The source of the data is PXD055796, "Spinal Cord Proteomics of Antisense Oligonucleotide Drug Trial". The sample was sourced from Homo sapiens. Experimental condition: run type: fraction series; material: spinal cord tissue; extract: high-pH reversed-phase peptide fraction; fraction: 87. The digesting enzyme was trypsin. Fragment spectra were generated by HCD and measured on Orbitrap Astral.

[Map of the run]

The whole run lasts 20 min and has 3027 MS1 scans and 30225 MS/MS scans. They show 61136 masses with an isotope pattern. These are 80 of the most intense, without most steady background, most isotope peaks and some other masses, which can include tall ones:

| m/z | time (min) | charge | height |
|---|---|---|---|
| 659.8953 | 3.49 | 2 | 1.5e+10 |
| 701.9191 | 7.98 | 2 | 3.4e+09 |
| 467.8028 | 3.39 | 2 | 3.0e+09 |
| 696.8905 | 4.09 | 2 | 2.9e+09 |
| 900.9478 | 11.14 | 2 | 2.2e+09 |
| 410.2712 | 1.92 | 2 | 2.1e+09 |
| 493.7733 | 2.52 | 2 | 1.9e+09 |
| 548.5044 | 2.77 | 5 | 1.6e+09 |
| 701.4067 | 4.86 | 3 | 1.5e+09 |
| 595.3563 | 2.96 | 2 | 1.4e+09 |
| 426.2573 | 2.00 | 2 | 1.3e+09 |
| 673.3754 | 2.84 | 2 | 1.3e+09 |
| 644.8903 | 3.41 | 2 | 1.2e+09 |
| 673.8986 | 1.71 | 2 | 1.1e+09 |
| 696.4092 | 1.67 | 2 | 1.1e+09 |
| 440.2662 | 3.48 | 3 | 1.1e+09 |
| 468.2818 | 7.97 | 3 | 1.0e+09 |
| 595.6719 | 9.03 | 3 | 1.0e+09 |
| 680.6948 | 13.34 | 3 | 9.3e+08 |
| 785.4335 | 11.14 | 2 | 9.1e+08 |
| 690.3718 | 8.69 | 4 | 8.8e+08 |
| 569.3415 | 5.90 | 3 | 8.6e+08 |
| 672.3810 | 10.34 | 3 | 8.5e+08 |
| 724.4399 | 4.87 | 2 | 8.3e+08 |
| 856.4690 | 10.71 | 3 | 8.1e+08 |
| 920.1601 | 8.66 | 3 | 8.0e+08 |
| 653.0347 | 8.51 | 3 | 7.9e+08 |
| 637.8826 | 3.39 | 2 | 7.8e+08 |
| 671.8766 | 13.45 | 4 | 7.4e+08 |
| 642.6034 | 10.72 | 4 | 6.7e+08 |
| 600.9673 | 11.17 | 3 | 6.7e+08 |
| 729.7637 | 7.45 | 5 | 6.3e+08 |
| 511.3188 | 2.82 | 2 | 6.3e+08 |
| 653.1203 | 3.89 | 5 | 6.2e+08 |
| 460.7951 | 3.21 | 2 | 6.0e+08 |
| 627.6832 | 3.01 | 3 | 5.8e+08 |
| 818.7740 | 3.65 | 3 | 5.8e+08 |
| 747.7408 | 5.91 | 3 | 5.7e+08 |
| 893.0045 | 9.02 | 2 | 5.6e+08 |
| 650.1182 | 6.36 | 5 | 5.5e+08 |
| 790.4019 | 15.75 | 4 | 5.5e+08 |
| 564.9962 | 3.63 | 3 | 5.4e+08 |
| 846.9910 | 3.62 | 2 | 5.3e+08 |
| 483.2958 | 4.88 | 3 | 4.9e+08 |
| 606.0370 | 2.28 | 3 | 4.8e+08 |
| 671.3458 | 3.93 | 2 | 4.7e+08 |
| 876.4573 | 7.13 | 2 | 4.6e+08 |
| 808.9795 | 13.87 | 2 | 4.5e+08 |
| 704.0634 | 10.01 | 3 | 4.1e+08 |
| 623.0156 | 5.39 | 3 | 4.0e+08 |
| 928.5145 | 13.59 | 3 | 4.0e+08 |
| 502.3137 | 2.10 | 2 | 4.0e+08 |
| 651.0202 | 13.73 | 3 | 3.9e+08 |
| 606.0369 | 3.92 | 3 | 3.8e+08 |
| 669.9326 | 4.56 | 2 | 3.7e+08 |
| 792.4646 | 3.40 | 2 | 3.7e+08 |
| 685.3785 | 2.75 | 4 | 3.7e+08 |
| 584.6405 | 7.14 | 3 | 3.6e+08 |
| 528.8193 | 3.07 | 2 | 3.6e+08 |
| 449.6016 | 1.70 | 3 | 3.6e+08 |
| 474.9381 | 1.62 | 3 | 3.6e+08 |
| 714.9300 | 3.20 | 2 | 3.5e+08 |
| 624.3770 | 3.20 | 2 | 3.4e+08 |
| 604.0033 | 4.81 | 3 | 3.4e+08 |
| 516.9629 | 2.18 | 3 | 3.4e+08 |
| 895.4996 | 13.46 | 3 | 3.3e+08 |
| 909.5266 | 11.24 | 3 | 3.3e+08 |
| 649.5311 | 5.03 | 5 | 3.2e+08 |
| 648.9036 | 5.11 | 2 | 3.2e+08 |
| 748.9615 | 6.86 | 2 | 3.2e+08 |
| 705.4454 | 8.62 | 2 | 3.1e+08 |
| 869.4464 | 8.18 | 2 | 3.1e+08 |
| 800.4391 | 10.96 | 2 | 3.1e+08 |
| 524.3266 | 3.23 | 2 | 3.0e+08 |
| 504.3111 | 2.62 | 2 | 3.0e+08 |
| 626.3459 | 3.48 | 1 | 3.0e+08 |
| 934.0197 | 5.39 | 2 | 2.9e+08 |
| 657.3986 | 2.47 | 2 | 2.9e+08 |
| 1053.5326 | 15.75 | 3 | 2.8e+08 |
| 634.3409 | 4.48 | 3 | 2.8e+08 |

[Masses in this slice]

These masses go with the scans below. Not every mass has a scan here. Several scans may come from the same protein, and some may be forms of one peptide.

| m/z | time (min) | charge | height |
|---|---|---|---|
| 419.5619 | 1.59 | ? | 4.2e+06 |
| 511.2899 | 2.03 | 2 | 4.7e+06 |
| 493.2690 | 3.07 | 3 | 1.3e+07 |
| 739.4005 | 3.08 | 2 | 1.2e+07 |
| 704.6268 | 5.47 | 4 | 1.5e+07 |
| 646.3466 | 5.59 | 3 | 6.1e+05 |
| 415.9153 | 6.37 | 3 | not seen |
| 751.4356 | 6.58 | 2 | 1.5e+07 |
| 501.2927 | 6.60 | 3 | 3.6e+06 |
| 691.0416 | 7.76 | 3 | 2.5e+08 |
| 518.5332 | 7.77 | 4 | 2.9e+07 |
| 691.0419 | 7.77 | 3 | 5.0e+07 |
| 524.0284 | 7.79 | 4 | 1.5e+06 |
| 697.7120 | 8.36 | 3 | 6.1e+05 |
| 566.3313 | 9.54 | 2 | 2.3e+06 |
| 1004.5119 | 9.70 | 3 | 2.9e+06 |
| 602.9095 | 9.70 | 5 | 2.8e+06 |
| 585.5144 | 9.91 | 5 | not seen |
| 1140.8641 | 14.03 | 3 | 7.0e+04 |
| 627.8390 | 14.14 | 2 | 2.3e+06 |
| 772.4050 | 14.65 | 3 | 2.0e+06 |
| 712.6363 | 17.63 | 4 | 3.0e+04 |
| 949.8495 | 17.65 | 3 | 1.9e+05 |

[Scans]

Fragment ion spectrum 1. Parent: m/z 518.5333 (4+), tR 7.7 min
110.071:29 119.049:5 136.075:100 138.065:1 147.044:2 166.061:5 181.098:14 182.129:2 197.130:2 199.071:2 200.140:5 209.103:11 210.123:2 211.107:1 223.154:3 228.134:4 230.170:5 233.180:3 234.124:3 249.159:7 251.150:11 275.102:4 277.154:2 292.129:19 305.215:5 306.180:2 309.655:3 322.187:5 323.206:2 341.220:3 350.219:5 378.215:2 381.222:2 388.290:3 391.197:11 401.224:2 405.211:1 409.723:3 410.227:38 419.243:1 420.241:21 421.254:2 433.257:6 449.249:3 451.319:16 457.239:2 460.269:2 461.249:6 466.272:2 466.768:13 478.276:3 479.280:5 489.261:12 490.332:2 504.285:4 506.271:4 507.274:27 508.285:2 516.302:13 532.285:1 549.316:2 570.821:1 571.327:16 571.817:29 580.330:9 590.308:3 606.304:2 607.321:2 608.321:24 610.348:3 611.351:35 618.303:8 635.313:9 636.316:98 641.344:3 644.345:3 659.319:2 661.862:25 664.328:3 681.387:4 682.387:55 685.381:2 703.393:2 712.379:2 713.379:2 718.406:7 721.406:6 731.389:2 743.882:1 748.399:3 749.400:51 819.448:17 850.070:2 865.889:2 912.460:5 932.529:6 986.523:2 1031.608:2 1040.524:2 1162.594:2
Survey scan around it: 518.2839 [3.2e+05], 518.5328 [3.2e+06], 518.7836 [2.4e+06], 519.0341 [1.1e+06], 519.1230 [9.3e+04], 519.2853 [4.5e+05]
Call: [TMTpro]-DSELYQVLHAC[Carbamidomethyl]K[TMTpro]
Confidence: 0.99
Could also be: none found
Source protein: Dihydropyrimidinase-related protein 5 (DPYSL5, Q9BPU6)
Annotated peaks:
m/z 110.07: imm. H
m/z 136.08: imm. Y
m/z 200.14: int(QV-28)
m/z 209.10: int(HA)
m/z 223.15: int(LH-28)
m/z 228.13: int(QV)
m/z 249.16: int(LY-28)
m/z 251.15: int(LH)
m/z 277.15: int(LY)
m/z 292.13: int(YQ)
m/z 305.22: tag ion
m/z 306.18: y2^2+
m/z 322.19: int(LHA)
m/z 341.22: int(QVL)
m/z 350.22: int(VLH)
m/z 391.20: int(YQV)
m/z 405.21: int(LYQ)
m/z 410.23: y4^2+
m/z 420.24: b1
m/z 421.25: int(VLHA)
m/z 451.32: y1
m/z 466.77: y5^2+
m/z 478.28: int(QVLH)
m/z 489.26: b2-18
m/z 504.29: int(LYQV)
m/z 507.27: b2
m/z 516.30: y6^2+
m/z 571.82: y7-17^2+
m/z 580.33: y7^2+
m/z 608.32: a3
m/z 611.35: y2
m/z 618.30: b3-18
m/z 636.32: b3
m/z 661.86: y8^2+
m/z 682.39: y3
m/z 718.41: y9^2+
m/z 721.41: a4
m/z 731.39: b4-18
m/z 749.40: b4
m/z 819.45: y4
m/z 912.46: b5
m/z 932.53: y5
m/z 1031.61: y6
m/z 1040.52: b6

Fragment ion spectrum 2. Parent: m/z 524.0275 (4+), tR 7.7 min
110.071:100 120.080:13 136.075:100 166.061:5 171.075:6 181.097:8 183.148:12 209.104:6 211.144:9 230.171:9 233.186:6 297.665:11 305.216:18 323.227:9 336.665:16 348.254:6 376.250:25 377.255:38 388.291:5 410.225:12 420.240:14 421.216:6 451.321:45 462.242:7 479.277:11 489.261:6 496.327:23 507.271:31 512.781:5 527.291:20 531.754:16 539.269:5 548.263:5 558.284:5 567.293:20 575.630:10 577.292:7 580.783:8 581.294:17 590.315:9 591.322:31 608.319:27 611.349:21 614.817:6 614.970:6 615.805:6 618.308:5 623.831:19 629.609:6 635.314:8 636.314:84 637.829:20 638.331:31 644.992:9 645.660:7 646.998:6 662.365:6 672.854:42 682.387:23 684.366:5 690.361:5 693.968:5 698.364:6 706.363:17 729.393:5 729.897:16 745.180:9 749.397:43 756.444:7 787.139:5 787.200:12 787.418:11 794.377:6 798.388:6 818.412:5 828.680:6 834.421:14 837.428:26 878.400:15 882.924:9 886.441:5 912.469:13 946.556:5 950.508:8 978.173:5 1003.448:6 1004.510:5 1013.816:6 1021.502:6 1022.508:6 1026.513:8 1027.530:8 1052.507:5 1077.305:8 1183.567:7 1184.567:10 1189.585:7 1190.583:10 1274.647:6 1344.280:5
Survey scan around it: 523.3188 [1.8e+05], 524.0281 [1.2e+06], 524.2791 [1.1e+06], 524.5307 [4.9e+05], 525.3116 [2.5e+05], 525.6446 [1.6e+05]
Call: no peptide assigned

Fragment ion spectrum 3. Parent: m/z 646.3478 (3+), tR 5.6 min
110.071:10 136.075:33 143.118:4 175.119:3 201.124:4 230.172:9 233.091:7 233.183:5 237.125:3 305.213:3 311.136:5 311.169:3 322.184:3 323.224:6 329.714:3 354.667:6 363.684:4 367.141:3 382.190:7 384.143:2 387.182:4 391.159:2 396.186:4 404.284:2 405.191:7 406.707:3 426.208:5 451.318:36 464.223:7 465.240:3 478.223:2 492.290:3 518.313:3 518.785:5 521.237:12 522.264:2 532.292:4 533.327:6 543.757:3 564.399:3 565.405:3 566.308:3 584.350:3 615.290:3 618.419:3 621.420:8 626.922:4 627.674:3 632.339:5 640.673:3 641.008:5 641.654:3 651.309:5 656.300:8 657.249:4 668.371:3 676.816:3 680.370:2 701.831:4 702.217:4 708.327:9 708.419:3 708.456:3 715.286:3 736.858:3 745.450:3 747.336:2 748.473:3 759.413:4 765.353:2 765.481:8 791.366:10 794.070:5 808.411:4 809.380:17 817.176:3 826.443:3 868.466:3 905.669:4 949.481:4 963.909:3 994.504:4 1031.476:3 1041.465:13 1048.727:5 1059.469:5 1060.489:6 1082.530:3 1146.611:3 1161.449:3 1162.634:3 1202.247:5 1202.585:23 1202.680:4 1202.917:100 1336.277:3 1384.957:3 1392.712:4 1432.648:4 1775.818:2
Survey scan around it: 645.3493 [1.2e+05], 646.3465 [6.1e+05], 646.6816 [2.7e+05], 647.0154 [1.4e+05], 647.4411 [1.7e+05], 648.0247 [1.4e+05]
Call: [TMTpro]-C[Carbamidomethyl]GEGTYSLGSGIK[TMTpro]
Confidence: 0.99
Could also be: none found
Source protein: Endosome/lysosome-associated apoptosis and autophagy regulator family member 2 (ELAPOR2, A8MWY0)
Annotated peaks:
m/z 136.08: imm. Y
m/z 305.21: tag ion
m/z 451.32: y1
m/z 465.24: b1
m/z 522.26: b2
m/z 564.40: y2
m/z 621.42: y3
m/z 640.67: precursor-17^3+
m/z 641.01: precursor-17^3+ isotope
m/z 651.31: b3
m/z 708.33: b4
m/z 708.46: y4
m/z 765.48: y5
m/z 791.37: b5-18
m/z 809.38: b5
m/z 1031.48: a7
m/z 1041.47: b7-18
m/z 1059.47: b7

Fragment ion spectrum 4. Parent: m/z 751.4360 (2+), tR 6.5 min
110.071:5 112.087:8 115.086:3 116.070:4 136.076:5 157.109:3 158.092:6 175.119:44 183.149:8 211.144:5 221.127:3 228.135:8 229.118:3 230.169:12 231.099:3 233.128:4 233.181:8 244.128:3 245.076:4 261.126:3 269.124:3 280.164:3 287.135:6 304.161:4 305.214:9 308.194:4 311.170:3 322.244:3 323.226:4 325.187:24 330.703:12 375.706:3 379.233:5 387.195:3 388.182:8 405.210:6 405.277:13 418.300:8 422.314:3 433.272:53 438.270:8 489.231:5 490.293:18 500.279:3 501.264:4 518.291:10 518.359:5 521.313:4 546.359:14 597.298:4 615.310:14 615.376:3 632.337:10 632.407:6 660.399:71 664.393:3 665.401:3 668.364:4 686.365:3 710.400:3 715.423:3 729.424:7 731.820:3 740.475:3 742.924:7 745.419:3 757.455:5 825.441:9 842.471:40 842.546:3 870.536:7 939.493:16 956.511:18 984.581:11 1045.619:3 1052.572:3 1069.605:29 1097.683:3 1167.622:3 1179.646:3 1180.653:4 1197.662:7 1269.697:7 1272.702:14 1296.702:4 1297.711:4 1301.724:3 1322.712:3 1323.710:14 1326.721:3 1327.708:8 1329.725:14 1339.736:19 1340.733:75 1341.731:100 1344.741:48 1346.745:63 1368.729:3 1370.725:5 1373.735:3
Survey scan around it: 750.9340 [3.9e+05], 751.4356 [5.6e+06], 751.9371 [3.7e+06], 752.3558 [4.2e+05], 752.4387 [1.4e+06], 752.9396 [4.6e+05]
Call: [TMTpro]-QLNPINLTER
Confidence: 0.99
Could also be: none found
Source protein: RNA 3'-terminal phosphate cyclase (RTCA, O00442)
Annotated peaks:
m/z 112.09: imm. R-17
m/z 157.11: y1-18
m/z 158.09: y1-17
m/z 175.12: y1
m/z 287.14: y2-17
m/z 304.16: y2
m/z 305.21: tag ion
m/z 325.19: int(LNP)
m/z 387.20: y3-18
m/z 388.18: y3-17
m/z 405.21: y3
m/z 405.28: a1
m/z 433.27: b1
m/z 438.27: int(LNPI)
m/z 500.28: y4-18
m/z 501.26: y4-17
m/z 518.29: y4
m/z 518.36: a2
m/z 546.36: b2
m/z 615.31: y5-17
m/z 632.34: y5
m/z 632.41: a3
m/z 660.40: b3
m/z 668.36: int(PINLTE)
m/z 742.92: precursor-17^2+
m/z 745.42: y6
m/z 757.46: b4
m/z 825.44: y7-17
m/z 842.47: y7
m/z 842.55: a5
m/z 870.54: b5
m/z 939.49: y8-17
m/z 956.51: y8
m/z 984.58: b6
m/z 1052.57: y9-17
m/z 1069.61: y9

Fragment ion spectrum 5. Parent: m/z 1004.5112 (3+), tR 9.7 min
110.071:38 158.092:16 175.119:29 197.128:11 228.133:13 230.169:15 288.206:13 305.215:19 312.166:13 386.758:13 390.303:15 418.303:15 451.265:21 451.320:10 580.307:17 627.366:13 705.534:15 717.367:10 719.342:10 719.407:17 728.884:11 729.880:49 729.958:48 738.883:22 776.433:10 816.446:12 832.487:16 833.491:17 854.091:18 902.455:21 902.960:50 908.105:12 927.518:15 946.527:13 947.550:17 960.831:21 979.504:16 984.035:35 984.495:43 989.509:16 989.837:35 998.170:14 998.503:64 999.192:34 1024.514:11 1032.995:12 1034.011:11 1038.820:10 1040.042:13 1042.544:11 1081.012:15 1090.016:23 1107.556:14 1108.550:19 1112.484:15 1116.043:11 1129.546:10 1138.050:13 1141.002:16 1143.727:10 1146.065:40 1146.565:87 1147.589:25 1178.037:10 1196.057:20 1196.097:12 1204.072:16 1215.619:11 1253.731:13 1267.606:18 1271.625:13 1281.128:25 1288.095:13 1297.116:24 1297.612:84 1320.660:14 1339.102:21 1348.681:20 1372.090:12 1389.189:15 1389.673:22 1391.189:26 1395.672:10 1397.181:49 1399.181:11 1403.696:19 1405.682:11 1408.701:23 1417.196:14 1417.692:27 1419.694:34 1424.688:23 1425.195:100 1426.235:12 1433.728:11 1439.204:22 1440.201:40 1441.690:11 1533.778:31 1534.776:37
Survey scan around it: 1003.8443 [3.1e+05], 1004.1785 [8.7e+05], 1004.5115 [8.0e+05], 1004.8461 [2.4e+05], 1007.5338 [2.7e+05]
Call: [TMTpro]-IWDLNMENRPVETYQVHEYLR selected as M+2
Confidence: 0.98
Could also be: none found
Source protein: Serine/threonine-protein phosphatase 2A 55 kDa regulatory subunit B alpha isoform (PPP2R2A, P63151)
Annotated peaks:
m/z 110.07: imm. H
m/z 158.09: y1-17
m/z 175.12: y1
m/z 288.21: y2
m/z 305.22: tag ion
m/z 390.30: a1
m/z 418.30: b1
m/z 451.27: y3
m/z 580.31: y4
m/z 717.37: y5
m/z 719.41: b3
m/z 729.88: b9-18^2+
m/z 738.88: b9^2+
m/z 816.45: y6
m/z 832.49: b4
m/z 833.49: b4 isotope
m/z 902.46: y14^2+
m/z 902.96: y14^2+ isotope
m/z 946.53: b5
m/z 998.17: precursor-17^3+
m/z 998.50: precursor-17^3+ isotope
m/z 1024.51: b14-18^2+
m/z 1081.01: y17-17^2+
m/z 1107.56: y8
m/z 1108.55: y8 isotope
m/z 1146.07: y18^2+
m/z 1146.57: y18^2+ isotope
m/z 1215.62: b17^2+
m/z 1271.63: b18-17^2+
m/z 1288.10: y20-17^2+
m/z 1320.66: b8
m/z 1419.69: y11-17
m/z 1533.78: y12
m/z 1534.78: y12 isotope

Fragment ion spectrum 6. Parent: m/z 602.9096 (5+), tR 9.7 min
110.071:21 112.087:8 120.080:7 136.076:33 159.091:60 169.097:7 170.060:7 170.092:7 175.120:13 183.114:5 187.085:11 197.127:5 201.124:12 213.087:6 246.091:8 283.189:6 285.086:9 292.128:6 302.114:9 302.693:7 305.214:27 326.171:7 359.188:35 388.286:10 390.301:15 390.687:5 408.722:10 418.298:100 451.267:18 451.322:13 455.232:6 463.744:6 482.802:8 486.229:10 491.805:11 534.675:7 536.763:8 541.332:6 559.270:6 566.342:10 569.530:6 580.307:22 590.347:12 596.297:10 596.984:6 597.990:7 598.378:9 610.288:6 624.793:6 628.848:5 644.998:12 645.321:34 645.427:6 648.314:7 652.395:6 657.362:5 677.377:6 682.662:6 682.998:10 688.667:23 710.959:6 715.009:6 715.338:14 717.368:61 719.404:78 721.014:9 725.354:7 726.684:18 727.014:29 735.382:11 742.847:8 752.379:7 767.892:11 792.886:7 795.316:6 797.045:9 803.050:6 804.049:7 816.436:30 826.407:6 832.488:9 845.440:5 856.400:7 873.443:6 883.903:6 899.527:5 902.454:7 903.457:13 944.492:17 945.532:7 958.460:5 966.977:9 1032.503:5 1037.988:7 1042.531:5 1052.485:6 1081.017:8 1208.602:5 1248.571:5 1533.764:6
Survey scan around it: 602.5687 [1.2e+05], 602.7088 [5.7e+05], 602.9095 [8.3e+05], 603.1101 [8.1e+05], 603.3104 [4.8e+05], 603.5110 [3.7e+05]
Call: [TMTpro]-IWDLNMENRPVETYQVHEYLR selected as M+1
Confidence: 0.99
Could also be: none found
Source protein: Serine/threonine-protein phosphatase 2A 55 kDa regulatory subunit B alpha isoform (PPP2R2A, P63151)
Annotated peaks:
m/z 110.07: imm. H
m/z 112.09: imm. R-17
m/z 136.08: imm. Y
m/z 159.09: imm. W
m/z 175.12: y1
m/z 197.13: int(PV)
m/z 246.09: int(NM)
m/z 292.13: int(YQ)
m/z 302.11: int(WD)
m/z 305.21: tag ion
m/z 326.17: int(PVE)
m/z 359.19: y5^2+
m/z 390.30: a1
m/z 408.72: y6^2+
m/z 418.30: b1
m/z 451.27: y3
m/z 463.74: y7-18^2+
m/z 580.31: y4
m/z 596.30: y9-17^2+
m/z 645.00: y15^3+
m/z 688.67: y16^3+
m/z 717.37: y5
m/z 719.40: b3
m/z 726.68: y17^3+
m/z 727.01: y17^3+ isotope
m/z 816.44: y6
m/z 832.49: b4
m/z 845.44: y13^2+
m/z 902.45: y14^2+
m/z 944.49: y7
m/z 958.46: y15-17^2+
m/z 966.98: y15^2+
m/z 1032.50: y16^2+
m/z 1081.02: y17-17^2+
m/z 1208.60: y9
m/z 1533.76: y12

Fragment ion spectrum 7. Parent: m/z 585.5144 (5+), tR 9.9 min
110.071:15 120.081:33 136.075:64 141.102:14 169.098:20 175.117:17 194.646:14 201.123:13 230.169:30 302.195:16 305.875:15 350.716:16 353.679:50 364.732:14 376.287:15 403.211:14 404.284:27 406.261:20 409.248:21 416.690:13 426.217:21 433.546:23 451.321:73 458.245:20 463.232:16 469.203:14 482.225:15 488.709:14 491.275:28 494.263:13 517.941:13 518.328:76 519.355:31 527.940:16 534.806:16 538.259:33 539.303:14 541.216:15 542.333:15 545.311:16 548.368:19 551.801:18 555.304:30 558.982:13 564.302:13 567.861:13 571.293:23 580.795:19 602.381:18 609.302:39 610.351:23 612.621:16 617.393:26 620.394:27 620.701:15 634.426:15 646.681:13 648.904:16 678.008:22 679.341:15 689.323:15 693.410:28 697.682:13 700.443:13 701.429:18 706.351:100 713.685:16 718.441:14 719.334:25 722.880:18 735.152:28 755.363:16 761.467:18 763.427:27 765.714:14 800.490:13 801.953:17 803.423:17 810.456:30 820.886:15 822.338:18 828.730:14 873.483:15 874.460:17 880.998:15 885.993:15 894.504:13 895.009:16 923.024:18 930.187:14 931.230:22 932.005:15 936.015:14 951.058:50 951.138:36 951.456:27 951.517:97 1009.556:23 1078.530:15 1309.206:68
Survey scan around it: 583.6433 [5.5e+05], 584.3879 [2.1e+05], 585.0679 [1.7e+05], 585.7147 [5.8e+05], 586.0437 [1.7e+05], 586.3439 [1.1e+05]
Call: [TMTpro]-VNVTVDYIRPASPATETVPAFSER
Confidence: 0.99
Could also be: none found
Source protein: Staphylococcal nuclease domain-containing protein 1 (SND1, Q7KZF4)
Annotated peaks:
m/z 120.08: imm. F
m/z 136.08: imm. Y
m/z 175.12: y1
m/z 353.68: y6^2+
m/z 376.29: a1
m/z 403.21: y7^2+
m/z 404.28: b1
m/z 518.33: b2
m/z 538.26: y4
m/z 609.30: y5
m/z 617.39: b3
m/z 689.32: y6-17
m/z 700.44: b4-18
m/z 706.35: y6
m/z 718.44: b4
m/z 800.49: b5-17
m/z 801.95: b12-17^2+
m/z 810.46: b12^2+
m/z 885.99: b14-17^2+
m/z 894.50: b14^2+
m/z 895.01: b14^2+ isotope
m/z 936.02: b15-18^2+
m/z 1009.56: b16^2+

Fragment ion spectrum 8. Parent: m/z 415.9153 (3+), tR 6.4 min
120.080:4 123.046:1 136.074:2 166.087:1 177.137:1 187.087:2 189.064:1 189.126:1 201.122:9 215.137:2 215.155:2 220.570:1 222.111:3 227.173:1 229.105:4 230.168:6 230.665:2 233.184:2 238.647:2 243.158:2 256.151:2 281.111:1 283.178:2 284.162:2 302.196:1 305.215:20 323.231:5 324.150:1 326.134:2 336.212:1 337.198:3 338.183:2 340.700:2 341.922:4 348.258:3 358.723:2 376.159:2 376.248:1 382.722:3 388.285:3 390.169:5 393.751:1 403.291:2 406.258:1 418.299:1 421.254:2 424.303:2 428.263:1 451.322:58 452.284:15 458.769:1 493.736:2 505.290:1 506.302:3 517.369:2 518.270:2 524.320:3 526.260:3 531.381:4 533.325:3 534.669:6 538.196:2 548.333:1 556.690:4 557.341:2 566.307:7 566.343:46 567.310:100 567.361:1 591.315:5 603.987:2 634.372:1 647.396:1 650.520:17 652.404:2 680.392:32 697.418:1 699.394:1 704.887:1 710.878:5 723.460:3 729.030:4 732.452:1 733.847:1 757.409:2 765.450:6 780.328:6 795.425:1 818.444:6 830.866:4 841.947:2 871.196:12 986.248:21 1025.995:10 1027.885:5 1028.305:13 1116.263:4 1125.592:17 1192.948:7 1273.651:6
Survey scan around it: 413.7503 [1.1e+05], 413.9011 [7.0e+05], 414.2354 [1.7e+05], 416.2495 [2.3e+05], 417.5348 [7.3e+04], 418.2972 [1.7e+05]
Call: unknown

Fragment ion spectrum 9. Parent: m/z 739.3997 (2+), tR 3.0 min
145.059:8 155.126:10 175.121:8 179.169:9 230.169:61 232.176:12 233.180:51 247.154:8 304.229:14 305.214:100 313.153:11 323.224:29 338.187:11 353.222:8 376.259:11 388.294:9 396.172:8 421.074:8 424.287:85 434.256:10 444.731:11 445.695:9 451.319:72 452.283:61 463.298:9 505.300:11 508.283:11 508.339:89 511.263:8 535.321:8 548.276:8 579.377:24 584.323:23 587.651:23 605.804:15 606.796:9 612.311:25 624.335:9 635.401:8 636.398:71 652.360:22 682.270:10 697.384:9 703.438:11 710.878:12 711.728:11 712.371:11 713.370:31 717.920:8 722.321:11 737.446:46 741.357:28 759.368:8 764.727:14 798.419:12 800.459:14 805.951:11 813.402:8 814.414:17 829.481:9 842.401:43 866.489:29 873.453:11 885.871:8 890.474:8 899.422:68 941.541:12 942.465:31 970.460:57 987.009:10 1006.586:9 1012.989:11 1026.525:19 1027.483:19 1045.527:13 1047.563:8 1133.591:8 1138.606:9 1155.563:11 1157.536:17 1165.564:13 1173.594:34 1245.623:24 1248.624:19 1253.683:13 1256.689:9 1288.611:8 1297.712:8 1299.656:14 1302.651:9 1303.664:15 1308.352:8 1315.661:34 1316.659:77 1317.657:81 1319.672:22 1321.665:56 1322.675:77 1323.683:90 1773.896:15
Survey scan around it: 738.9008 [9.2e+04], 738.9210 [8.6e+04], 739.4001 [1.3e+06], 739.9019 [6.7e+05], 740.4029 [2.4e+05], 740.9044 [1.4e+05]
Call: [TMTpro]-FC[Carbamidomethyl]ETGAGK[TMTpro]
Confidence: 0.99
Could also be: none found
Source protein: Tubulin alpha-4A chain (TUBA4A, P68366)
Annotated peaks:
m/z 305.21: tag ion
m/z 424.29: a1
m/z 451.32: y1
m/z 452.28: b1
m/z 508.34: y2
m/z 579.38: y3
m/z 584.32: a2
m/z 612.31: b2
m/z 636.40: y4
m/z 737.45: y5
m/z 741.36: b3
m/z 842.40: b4
m/z 866.49: y6
m/z 899.42: b5
m/z 942.47: a6
m/z 970.46: b6
m/z 1026.53: y7
m/z 1027.48: b7

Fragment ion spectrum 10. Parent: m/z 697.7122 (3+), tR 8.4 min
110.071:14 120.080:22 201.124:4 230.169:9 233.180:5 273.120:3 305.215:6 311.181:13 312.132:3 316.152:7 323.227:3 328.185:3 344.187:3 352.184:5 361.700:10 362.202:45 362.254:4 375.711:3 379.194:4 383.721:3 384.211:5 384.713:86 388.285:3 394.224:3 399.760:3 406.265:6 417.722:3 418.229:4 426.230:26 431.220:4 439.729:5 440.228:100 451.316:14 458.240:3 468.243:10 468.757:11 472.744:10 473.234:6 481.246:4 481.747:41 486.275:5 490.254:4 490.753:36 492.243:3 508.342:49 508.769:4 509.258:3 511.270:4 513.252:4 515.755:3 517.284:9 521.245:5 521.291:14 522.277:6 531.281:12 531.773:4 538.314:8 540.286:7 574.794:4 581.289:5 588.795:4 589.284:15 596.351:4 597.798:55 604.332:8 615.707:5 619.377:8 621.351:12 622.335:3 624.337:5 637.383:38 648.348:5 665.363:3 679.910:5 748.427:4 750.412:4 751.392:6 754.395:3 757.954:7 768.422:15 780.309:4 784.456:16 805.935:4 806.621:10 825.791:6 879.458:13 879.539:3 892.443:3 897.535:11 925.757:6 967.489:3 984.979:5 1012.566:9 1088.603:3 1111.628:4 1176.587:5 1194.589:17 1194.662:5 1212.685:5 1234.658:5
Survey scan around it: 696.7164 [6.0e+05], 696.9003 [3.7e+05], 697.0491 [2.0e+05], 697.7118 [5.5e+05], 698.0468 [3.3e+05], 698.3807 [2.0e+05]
Call: [TMTpro]-LATC[Carbamidomethyl]ETVDFWLK[TMTpro]
Confidence: 0.65
Could also be: none found
Source protein: Endosome/lysosome-associated apoptosis and autophagy regulator family member 2 (ELAPOR2, A8MWY0), if the peptide is right
Annotated peaks:
m/z 120.08: imm. F
m/z 451.32: y1
m/z 750.41: b4
m/z 751.39: y9^2+
m/z 879.46: b5
m/z 879.54: y4-18
m/z 897.54: y4
m/z 1012.57: y5
m/z 1111.63: y6
m/z 1176.59: b8-18
m/z 1194.59: b8
m/z 1194.66: y7-18
m/z 1212.69: y7

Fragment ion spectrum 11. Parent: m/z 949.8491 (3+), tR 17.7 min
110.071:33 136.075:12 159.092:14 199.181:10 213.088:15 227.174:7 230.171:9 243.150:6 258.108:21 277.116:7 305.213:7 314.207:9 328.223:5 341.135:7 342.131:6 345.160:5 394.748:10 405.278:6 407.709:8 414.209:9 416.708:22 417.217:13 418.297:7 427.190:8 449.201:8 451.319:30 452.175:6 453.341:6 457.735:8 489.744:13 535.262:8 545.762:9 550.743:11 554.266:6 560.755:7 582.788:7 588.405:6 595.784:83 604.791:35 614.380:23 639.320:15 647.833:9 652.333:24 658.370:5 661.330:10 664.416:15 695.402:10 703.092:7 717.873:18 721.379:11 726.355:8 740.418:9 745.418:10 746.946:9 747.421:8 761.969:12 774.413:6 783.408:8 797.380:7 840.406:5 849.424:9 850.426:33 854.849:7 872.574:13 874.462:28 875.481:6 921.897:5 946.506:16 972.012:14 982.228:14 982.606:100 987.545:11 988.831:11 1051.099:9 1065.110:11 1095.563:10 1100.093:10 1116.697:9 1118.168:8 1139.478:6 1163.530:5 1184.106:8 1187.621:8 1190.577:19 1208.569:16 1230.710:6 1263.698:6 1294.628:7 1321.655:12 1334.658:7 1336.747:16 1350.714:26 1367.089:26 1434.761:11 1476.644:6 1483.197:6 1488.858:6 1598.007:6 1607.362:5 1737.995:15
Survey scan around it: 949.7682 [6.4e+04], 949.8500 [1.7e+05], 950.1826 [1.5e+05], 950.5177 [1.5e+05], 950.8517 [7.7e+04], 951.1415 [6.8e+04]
Call: [TMTpro]-EWTEQETLLLLEALEMYK[TMTpro]
Confidence: 0.99
Could also be: none found
Source protein: SWI/SNF complex subunit SMARCC2 (SMARCC2, Q8TAQ2) (or a close relative)
Annotated peaks:
m/z 136.08: imm. Y
m/z 159.09: imm. W
m/z 305.21: tag ion
m/z 451.32: y1
m/z 614.38: y2
m/z 721.38: b3
m/z 745.42: y3
m/z 850.43: b4
m/z 874.46: y4
m/z 987.55: y5
m/z 1187.62: y7
m/z 1208.57: b7
m/z 1321.66: b8

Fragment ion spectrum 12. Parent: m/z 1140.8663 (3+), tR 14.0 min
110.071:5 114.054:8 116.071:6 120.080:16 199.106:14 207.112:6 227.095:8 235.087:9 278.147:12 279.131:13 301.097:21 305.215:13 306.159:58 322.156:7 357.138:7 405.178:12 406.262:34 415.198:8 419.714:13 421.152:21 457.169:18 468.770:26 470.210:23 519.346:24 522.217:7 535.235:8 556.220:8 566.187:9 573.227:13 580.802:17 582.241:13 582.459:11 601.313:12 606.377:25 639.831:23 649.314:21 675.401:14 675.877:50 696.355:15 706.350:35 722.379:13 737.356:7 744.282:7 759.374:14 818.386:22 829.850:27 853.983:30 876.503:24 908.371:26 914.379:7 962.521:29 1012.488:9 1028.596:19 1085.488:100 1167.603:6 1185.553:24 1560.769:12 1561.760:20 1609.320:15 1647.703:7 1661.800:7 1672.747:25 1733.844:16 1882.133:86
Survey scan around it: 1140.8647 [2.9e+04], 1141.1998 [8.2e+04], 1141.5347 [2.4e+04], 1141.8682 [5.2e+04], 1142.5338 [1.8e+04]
Call: [TMTpro]-TLSPGDSFSTFDTPYC[Carbamidomethyl]RVGLGIC[Carbamidomethyl]YDMR selected as M+1
Confidence: 0.80
Could also be: none found
Source protein: Omega-amidase NIT2 (NIT2, Q9NQR4), if the peptide is right
Annotated peaks:
m/z 120.08: imm. F
m/z 305.22: tag ion
m/z 306.16: y2
m/z 406.26: b1
m/z 519.35: b2
m/z 606.38: b3
m/z 744.28: y5
m/z 914.38: y7
m/z 962.52: b7

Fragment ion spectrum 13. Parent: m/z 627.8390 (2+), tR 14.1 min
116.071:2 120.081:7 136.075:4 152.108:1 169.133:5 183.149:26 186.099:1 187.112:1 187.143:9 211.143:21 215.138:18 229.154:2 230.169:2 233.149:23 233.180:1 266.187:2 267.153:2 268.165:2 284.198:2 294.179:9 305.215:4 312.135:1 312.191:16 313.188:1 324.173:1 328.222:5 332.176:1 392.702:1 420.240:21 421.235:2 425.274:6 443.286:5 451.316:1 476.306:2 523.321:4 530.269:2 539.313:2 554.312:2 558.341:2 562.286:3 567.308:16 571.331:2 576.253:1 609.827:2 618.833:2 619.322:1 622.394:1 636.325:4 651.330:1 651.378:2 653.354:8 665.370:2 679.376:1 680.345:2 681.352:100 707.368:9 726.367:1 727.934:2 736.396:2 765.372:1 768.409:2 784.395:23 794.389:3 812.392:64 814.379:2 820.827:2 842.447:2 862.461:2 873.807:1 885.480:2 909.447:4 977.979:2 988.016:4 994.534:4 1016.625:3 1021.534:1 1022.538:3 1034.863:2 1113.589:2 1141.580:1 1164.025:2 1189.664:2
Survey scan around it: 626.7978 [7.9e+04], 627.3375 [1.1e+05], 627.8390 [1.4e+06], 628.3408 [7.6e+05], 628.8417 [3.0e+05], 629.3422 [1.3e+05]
Call: [TMTpro]-DFNMPLTI
Confidence: 0.98
Could also be: none found
Source protein: PDZ and LIM domain protein 5 (PDLIM5, Q96HC4) (or a close relative)
Annotated peaks:
m/z 120.08: imm. F
m/z 183.15: int(PL-28)
m/z 211.14: int(PL)
m/z 215.14: y2-18
m/z 233.15: y2
m/z 294.18: int(PLT-18)
m/z 305.22: tag ion
m/z 312.19: int(PLT)
m/z 328.22: y3-18
m/z 420.24: b1
m/z 425.27: y4-18
m/z 443.29: y4
m/z 539.31: a2
m/z 567.31: b2
m/z 618.83: precursor-18^2+
m/z 619.32: precursor-17^2+
m/z 653.35: a3
m/z 681.35: b3
m/z 784.40: a4
m/z 794.39: b4-18
m/z 812.39: b4
m/z 909.45: b5
m/z 994.53: a6
m/z 1022.54: b6

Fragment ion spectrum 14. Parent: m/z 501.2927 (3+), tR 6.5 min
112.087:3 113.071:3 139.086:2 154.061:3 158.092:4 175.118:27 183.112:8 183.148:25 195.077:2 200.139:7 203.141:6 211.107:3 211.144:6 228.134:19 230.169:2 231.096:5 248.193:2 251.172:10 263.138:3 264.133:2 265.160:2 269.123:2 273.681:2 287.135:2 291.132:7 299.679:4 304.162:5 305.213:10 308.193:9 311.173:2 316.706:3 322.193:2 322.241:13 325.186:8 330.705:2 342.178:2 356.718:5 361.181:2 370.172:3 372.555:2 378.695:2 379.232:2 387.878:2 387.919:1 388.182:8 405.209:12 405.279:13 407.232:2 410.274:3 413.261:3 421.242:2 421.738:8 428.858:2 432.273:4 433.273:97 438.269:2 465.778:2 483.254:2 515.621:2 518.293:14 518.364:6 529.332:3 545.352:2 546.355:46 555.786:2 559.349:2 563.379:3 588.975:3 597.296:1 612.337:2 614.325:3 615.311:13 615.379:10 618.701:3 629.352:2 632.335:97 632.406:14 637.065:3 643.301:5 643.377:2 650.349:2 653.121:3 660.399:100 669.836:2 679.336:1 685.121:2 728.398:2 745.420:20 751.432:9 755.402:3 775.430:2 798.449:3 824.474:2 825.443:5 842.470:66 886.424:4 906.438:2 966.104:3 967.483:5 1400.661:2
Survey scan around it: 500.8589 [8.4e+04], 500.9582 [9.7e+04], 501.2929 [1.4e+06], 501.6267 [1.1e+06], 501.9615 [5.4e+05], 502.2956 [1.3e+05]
Same neutral mass as scan 4, at another charge and at about the same time. The peaks in common include that scan's b3, y1, y2, y3, y4, y5, y6 and y7.
Call: [TMTpro]-QLNPINLTER
Confidence: 0.99
Could also be: none found
Source protein: RNA 3'-terminal phosphate cyclase (RTCA, O00442)
Annotated peaks:
m/z 112.09: imm. R-17
m/z 158.09: y1-17
m/z 175.12: y1
m/z 183.15: int(PI-28)
m/z 200.14: int(LN-28)
m/z 211.14: int(PI)
m/z 228.13: int(LN)
m/z 231.10: int(TE)
m/z 287.14: y2-17
m/z 304.16: y2
m/z 305.21: tag ion
m/z 325.19: int(LNP)
m/z 388.18: y3-17
m/z 405.21: y3
m/z 405.28: a1
m/z 421.74: y7^2+
m/z 433.27: b1
m/z 438.27: int(LNPI)
m/z 518.29: y4
m/z 518.36: a2
m/z 529.33: b2-17
m/z 546.36: b2
m/z 614.33: y5-18
m/z 615.31: y5-17
m/z 632.34: y5
m/z 632.41: a3
m/z 643.38: b3-17
m/z 660.40: b3
m/z 728.40: y6-17
m/z 745.42: y6
m/z 751.43: precursor^2+
m/z 825.44: y7-17
m/z 842.47: y7

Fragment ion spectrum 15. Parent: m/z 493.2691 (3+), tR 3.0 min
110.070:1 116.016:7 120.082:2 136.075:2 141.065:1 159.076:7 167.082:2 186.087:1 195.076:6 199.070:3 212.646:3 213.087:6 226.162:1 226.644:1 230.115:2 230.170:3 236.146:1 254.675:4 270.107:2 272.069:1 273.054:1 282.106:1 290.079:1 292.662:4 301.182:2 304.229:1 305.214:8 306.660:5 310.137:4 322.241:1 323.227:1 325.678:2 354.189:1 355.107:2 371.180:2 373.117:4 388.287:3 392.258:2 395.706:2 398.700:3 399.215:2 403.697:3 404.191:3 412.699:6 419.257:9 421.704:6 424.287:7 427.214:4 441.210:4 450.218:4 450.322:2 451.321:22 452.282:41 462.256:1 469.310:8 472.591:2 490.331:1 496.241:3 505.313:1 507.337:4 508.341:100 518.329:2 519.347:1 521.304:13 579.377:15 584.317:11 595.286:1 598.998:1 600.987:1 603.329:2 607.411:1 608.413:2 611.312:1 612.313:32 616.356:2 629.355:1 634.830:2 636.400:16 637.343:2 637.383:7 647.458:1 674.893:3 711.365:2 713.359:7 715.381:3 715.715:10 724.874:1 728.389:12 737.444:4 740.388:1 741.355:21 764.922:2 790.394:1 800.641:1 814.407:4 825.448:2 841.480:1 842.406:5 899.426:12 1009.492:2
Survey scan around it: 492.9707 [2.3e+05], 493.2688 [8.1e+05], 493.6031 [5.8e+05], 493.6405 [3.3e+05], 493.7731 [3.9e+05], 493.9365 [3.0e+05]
The same neutral mass as scan 9, at another charge and at about the same time. The peaks in common include scan 9's b3, b4, b5, y1, y2, y3, y4 and y5.
Call: [TMTpro]-FC[Carbamidomethyl]ETGAGK[TMTpro]
Confidence: 0.99
Could also be: none found
Source protein: Tubulin alpha-4A chain (TUBA4A, P68366)
Annotated peaks:
m/z 120.08: imm. F
m/z 141.07: int(TG-18)
m/z 159.08: int(TG)
m/z 186.09: int(GAG)
m/z 226.16: y1^2+
m/z 230.12: int(TGA)
m/z 254.68: y2^2+
m/z 272.07: int(C[Carbamidomethyl]E-18)
m/z 290.08: int(C[Carbamidomethyl]E)
m/z 305.21: tag ion
m/z 424.29: a1
m/z 451.32: y1
m/z 452.28: b1
m/z 490.33: y2-18
m/z 508.34: y2
m/z 579.38: y3
m/z 584.32: a2
m/z 612.31: b2
m/z 636.40: y4
m/z 713.36: a3
m/z 737.44: y5
m/z 741.36: b3
m/z 814.41: a4
m/z 842.41: b4
m/z 899.43: b5

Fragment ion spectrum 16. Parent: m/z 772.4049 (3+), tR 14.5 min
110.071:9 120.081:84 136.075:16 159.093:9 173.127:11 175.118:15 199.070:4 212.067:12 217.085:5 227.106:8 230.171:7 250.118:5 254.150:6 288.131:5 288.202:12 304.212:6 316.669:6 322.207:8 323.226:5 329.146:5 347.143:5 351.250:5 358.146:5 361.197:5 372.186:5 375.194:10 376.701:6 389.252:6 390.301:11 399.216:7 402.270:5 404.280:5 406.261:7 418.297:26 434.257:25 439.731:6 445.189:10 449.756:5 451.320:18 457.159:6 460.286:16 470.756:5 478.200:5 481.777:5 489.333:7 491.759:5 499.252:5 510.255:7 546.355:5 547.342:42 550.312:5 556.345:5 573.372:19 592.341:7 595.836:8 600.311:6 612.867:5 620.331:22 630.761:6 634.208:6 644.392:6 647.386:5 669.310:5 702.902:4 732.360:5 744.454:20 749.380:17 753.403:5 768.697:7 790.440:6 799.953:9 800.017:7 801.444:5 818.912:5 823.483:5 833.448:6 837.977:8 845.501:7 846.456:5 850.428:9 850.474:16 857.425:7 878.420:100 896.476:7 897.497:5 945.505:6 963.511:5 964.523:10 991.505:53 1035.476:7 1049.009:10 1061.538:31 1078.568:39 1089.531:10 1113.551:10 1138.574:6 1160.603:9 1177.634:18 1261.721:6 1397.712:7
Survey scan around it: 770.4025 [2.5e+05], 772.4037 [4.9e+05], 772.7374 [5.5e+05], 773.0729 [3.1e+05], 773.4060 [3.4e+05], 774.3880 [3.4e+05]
Call: [TMTpro]-EWEELFVNNNYLATIR
Confidence: 0.99
Could also be: none found
Source protein: TBC1 domain family member 5 (TBC1D5, Q92609)
Annotated peaks:
m/z 120.08: imm. F
m/z 136.08: imm. Y
m/z 159.09: imm. W
m/z 175.12: y1
m/z 288.20: y2
m/z 389.25: y3
m/z 406.26: a1
m/z 434.26: b1
m/z 460.29: y4
m/z 556.35: y5-17
m/z 573.37: y5
m/z 592.34: a2
m/z 620.33: b2
m/z 749.38: b3
m/z 833.45: y7-17
m/z 850.43: a4
m/z 850.47: y7
m/z 878.42: b4
m/z 963.51: a5
m/z 964.52: y8
m/z 991.51: b5
m/z 1061.54: y9-17
m/z 1078.57: y9
m/z 1138.57: b6
m/z 1160.60: y10-17
m/z 1177.63: y10

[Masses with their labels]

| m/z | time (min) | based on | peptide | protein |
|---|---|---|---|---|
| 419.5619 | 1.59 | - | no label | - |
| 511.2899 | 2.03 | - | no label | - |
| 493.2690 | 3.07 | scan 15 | [TMTpro]-FC[Carbamidomethyl]ETGAGK[TMTpro] | TUBA4A |
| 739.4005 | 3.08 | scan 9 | [TMTpro]-FC[Carbamidomethyl]ETGAGK[TMTpro] | TUBA4A |
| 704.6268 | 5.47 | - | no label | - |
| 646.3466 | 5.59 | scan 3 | [TMTpro]-C[Carbamidomethyl]GEGTYSLGSGIK[TMTpro] | ELAPOR2 |
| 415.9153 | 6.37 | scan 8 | no label | - |
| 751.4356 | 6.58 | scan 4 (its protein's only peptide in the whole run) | [TMTpro]-QLNPINLTER | RTCA (rests on one peptide) |
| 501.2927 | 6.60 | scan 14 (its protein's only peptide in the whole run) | [TMTpro]-QLNPINLTER | RTCA (rests on one peptide) |
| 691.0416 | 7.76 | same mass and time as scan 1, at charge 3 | [TMTpro]-DSELYQVLHAC[Carbamidomethyl]K[TMTpro] | DPYSL5 |
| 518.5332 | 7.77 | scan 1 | [TMTpro]-DSELYQVLHAC[Carbamidomethyl]K[TMTpro] | DPYSL5 |
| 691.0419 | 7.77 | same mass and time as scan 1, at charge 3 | [TMTpro]-DSELYQVLHAC[Carbamidomethyl]K[TMTpro] | DPYSL5 |
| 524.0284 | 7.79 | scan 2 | no label | - |
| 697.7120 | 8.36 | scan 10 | [TMTpro]-LATC[Carbamidomethyl]ETVDFWLK[TMTpro] (uncertain) | ELAPOR2, if the peptide is right |
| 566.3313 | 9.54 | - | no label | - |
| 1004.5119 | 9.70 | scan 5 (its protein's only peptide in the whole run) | [TMTpro]-IWDLNMENRPVETYQVHEYLR selected as M+2 | PPP2R2A (rests on one peptide) |
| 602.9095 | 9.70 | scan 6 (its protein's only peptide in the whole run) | [TMTpro]-IWDLNMENRPVETYQVHEYLR selected as M+1 | PPP2R2A (rests on one peptide) |
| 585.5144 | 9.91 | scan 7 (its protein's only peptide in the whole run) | [TMTpro]-VNVTVDYIRPASPATETVPAFSER | SND1 (rests on one peptide) |
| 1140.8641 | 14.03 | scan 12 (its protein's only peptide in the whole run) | [TMTpro]-TLSPGDSFSTFDTPYC[Carbamidomethyl]RVGLGIC[Carbamidomethyl]YDMR selected as M+1 (uncertain) | NIT2, if the peptide is right (rests on one peptide) |
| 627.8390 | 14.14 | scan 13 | [TMTpro]-DFNMPLTI | PDLIM5 (or a close relative) |
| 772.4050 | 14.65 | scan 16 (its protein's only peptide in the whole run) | [TMTpro]-EWEELFVNNNYLATIR | TBC1D5 (rests on one peptide) |
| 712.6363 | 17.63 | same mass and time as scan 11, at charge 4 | [TMTpro]-EWTEQETLLLLEALEMYK[TMTpro] | SMARCC2 (or a close relative) |
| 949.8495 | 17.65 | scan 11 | [TMTpro]-EWTEQETLLLLEALEMYK[TMTpro] | SMARCC2 (or a close relative) |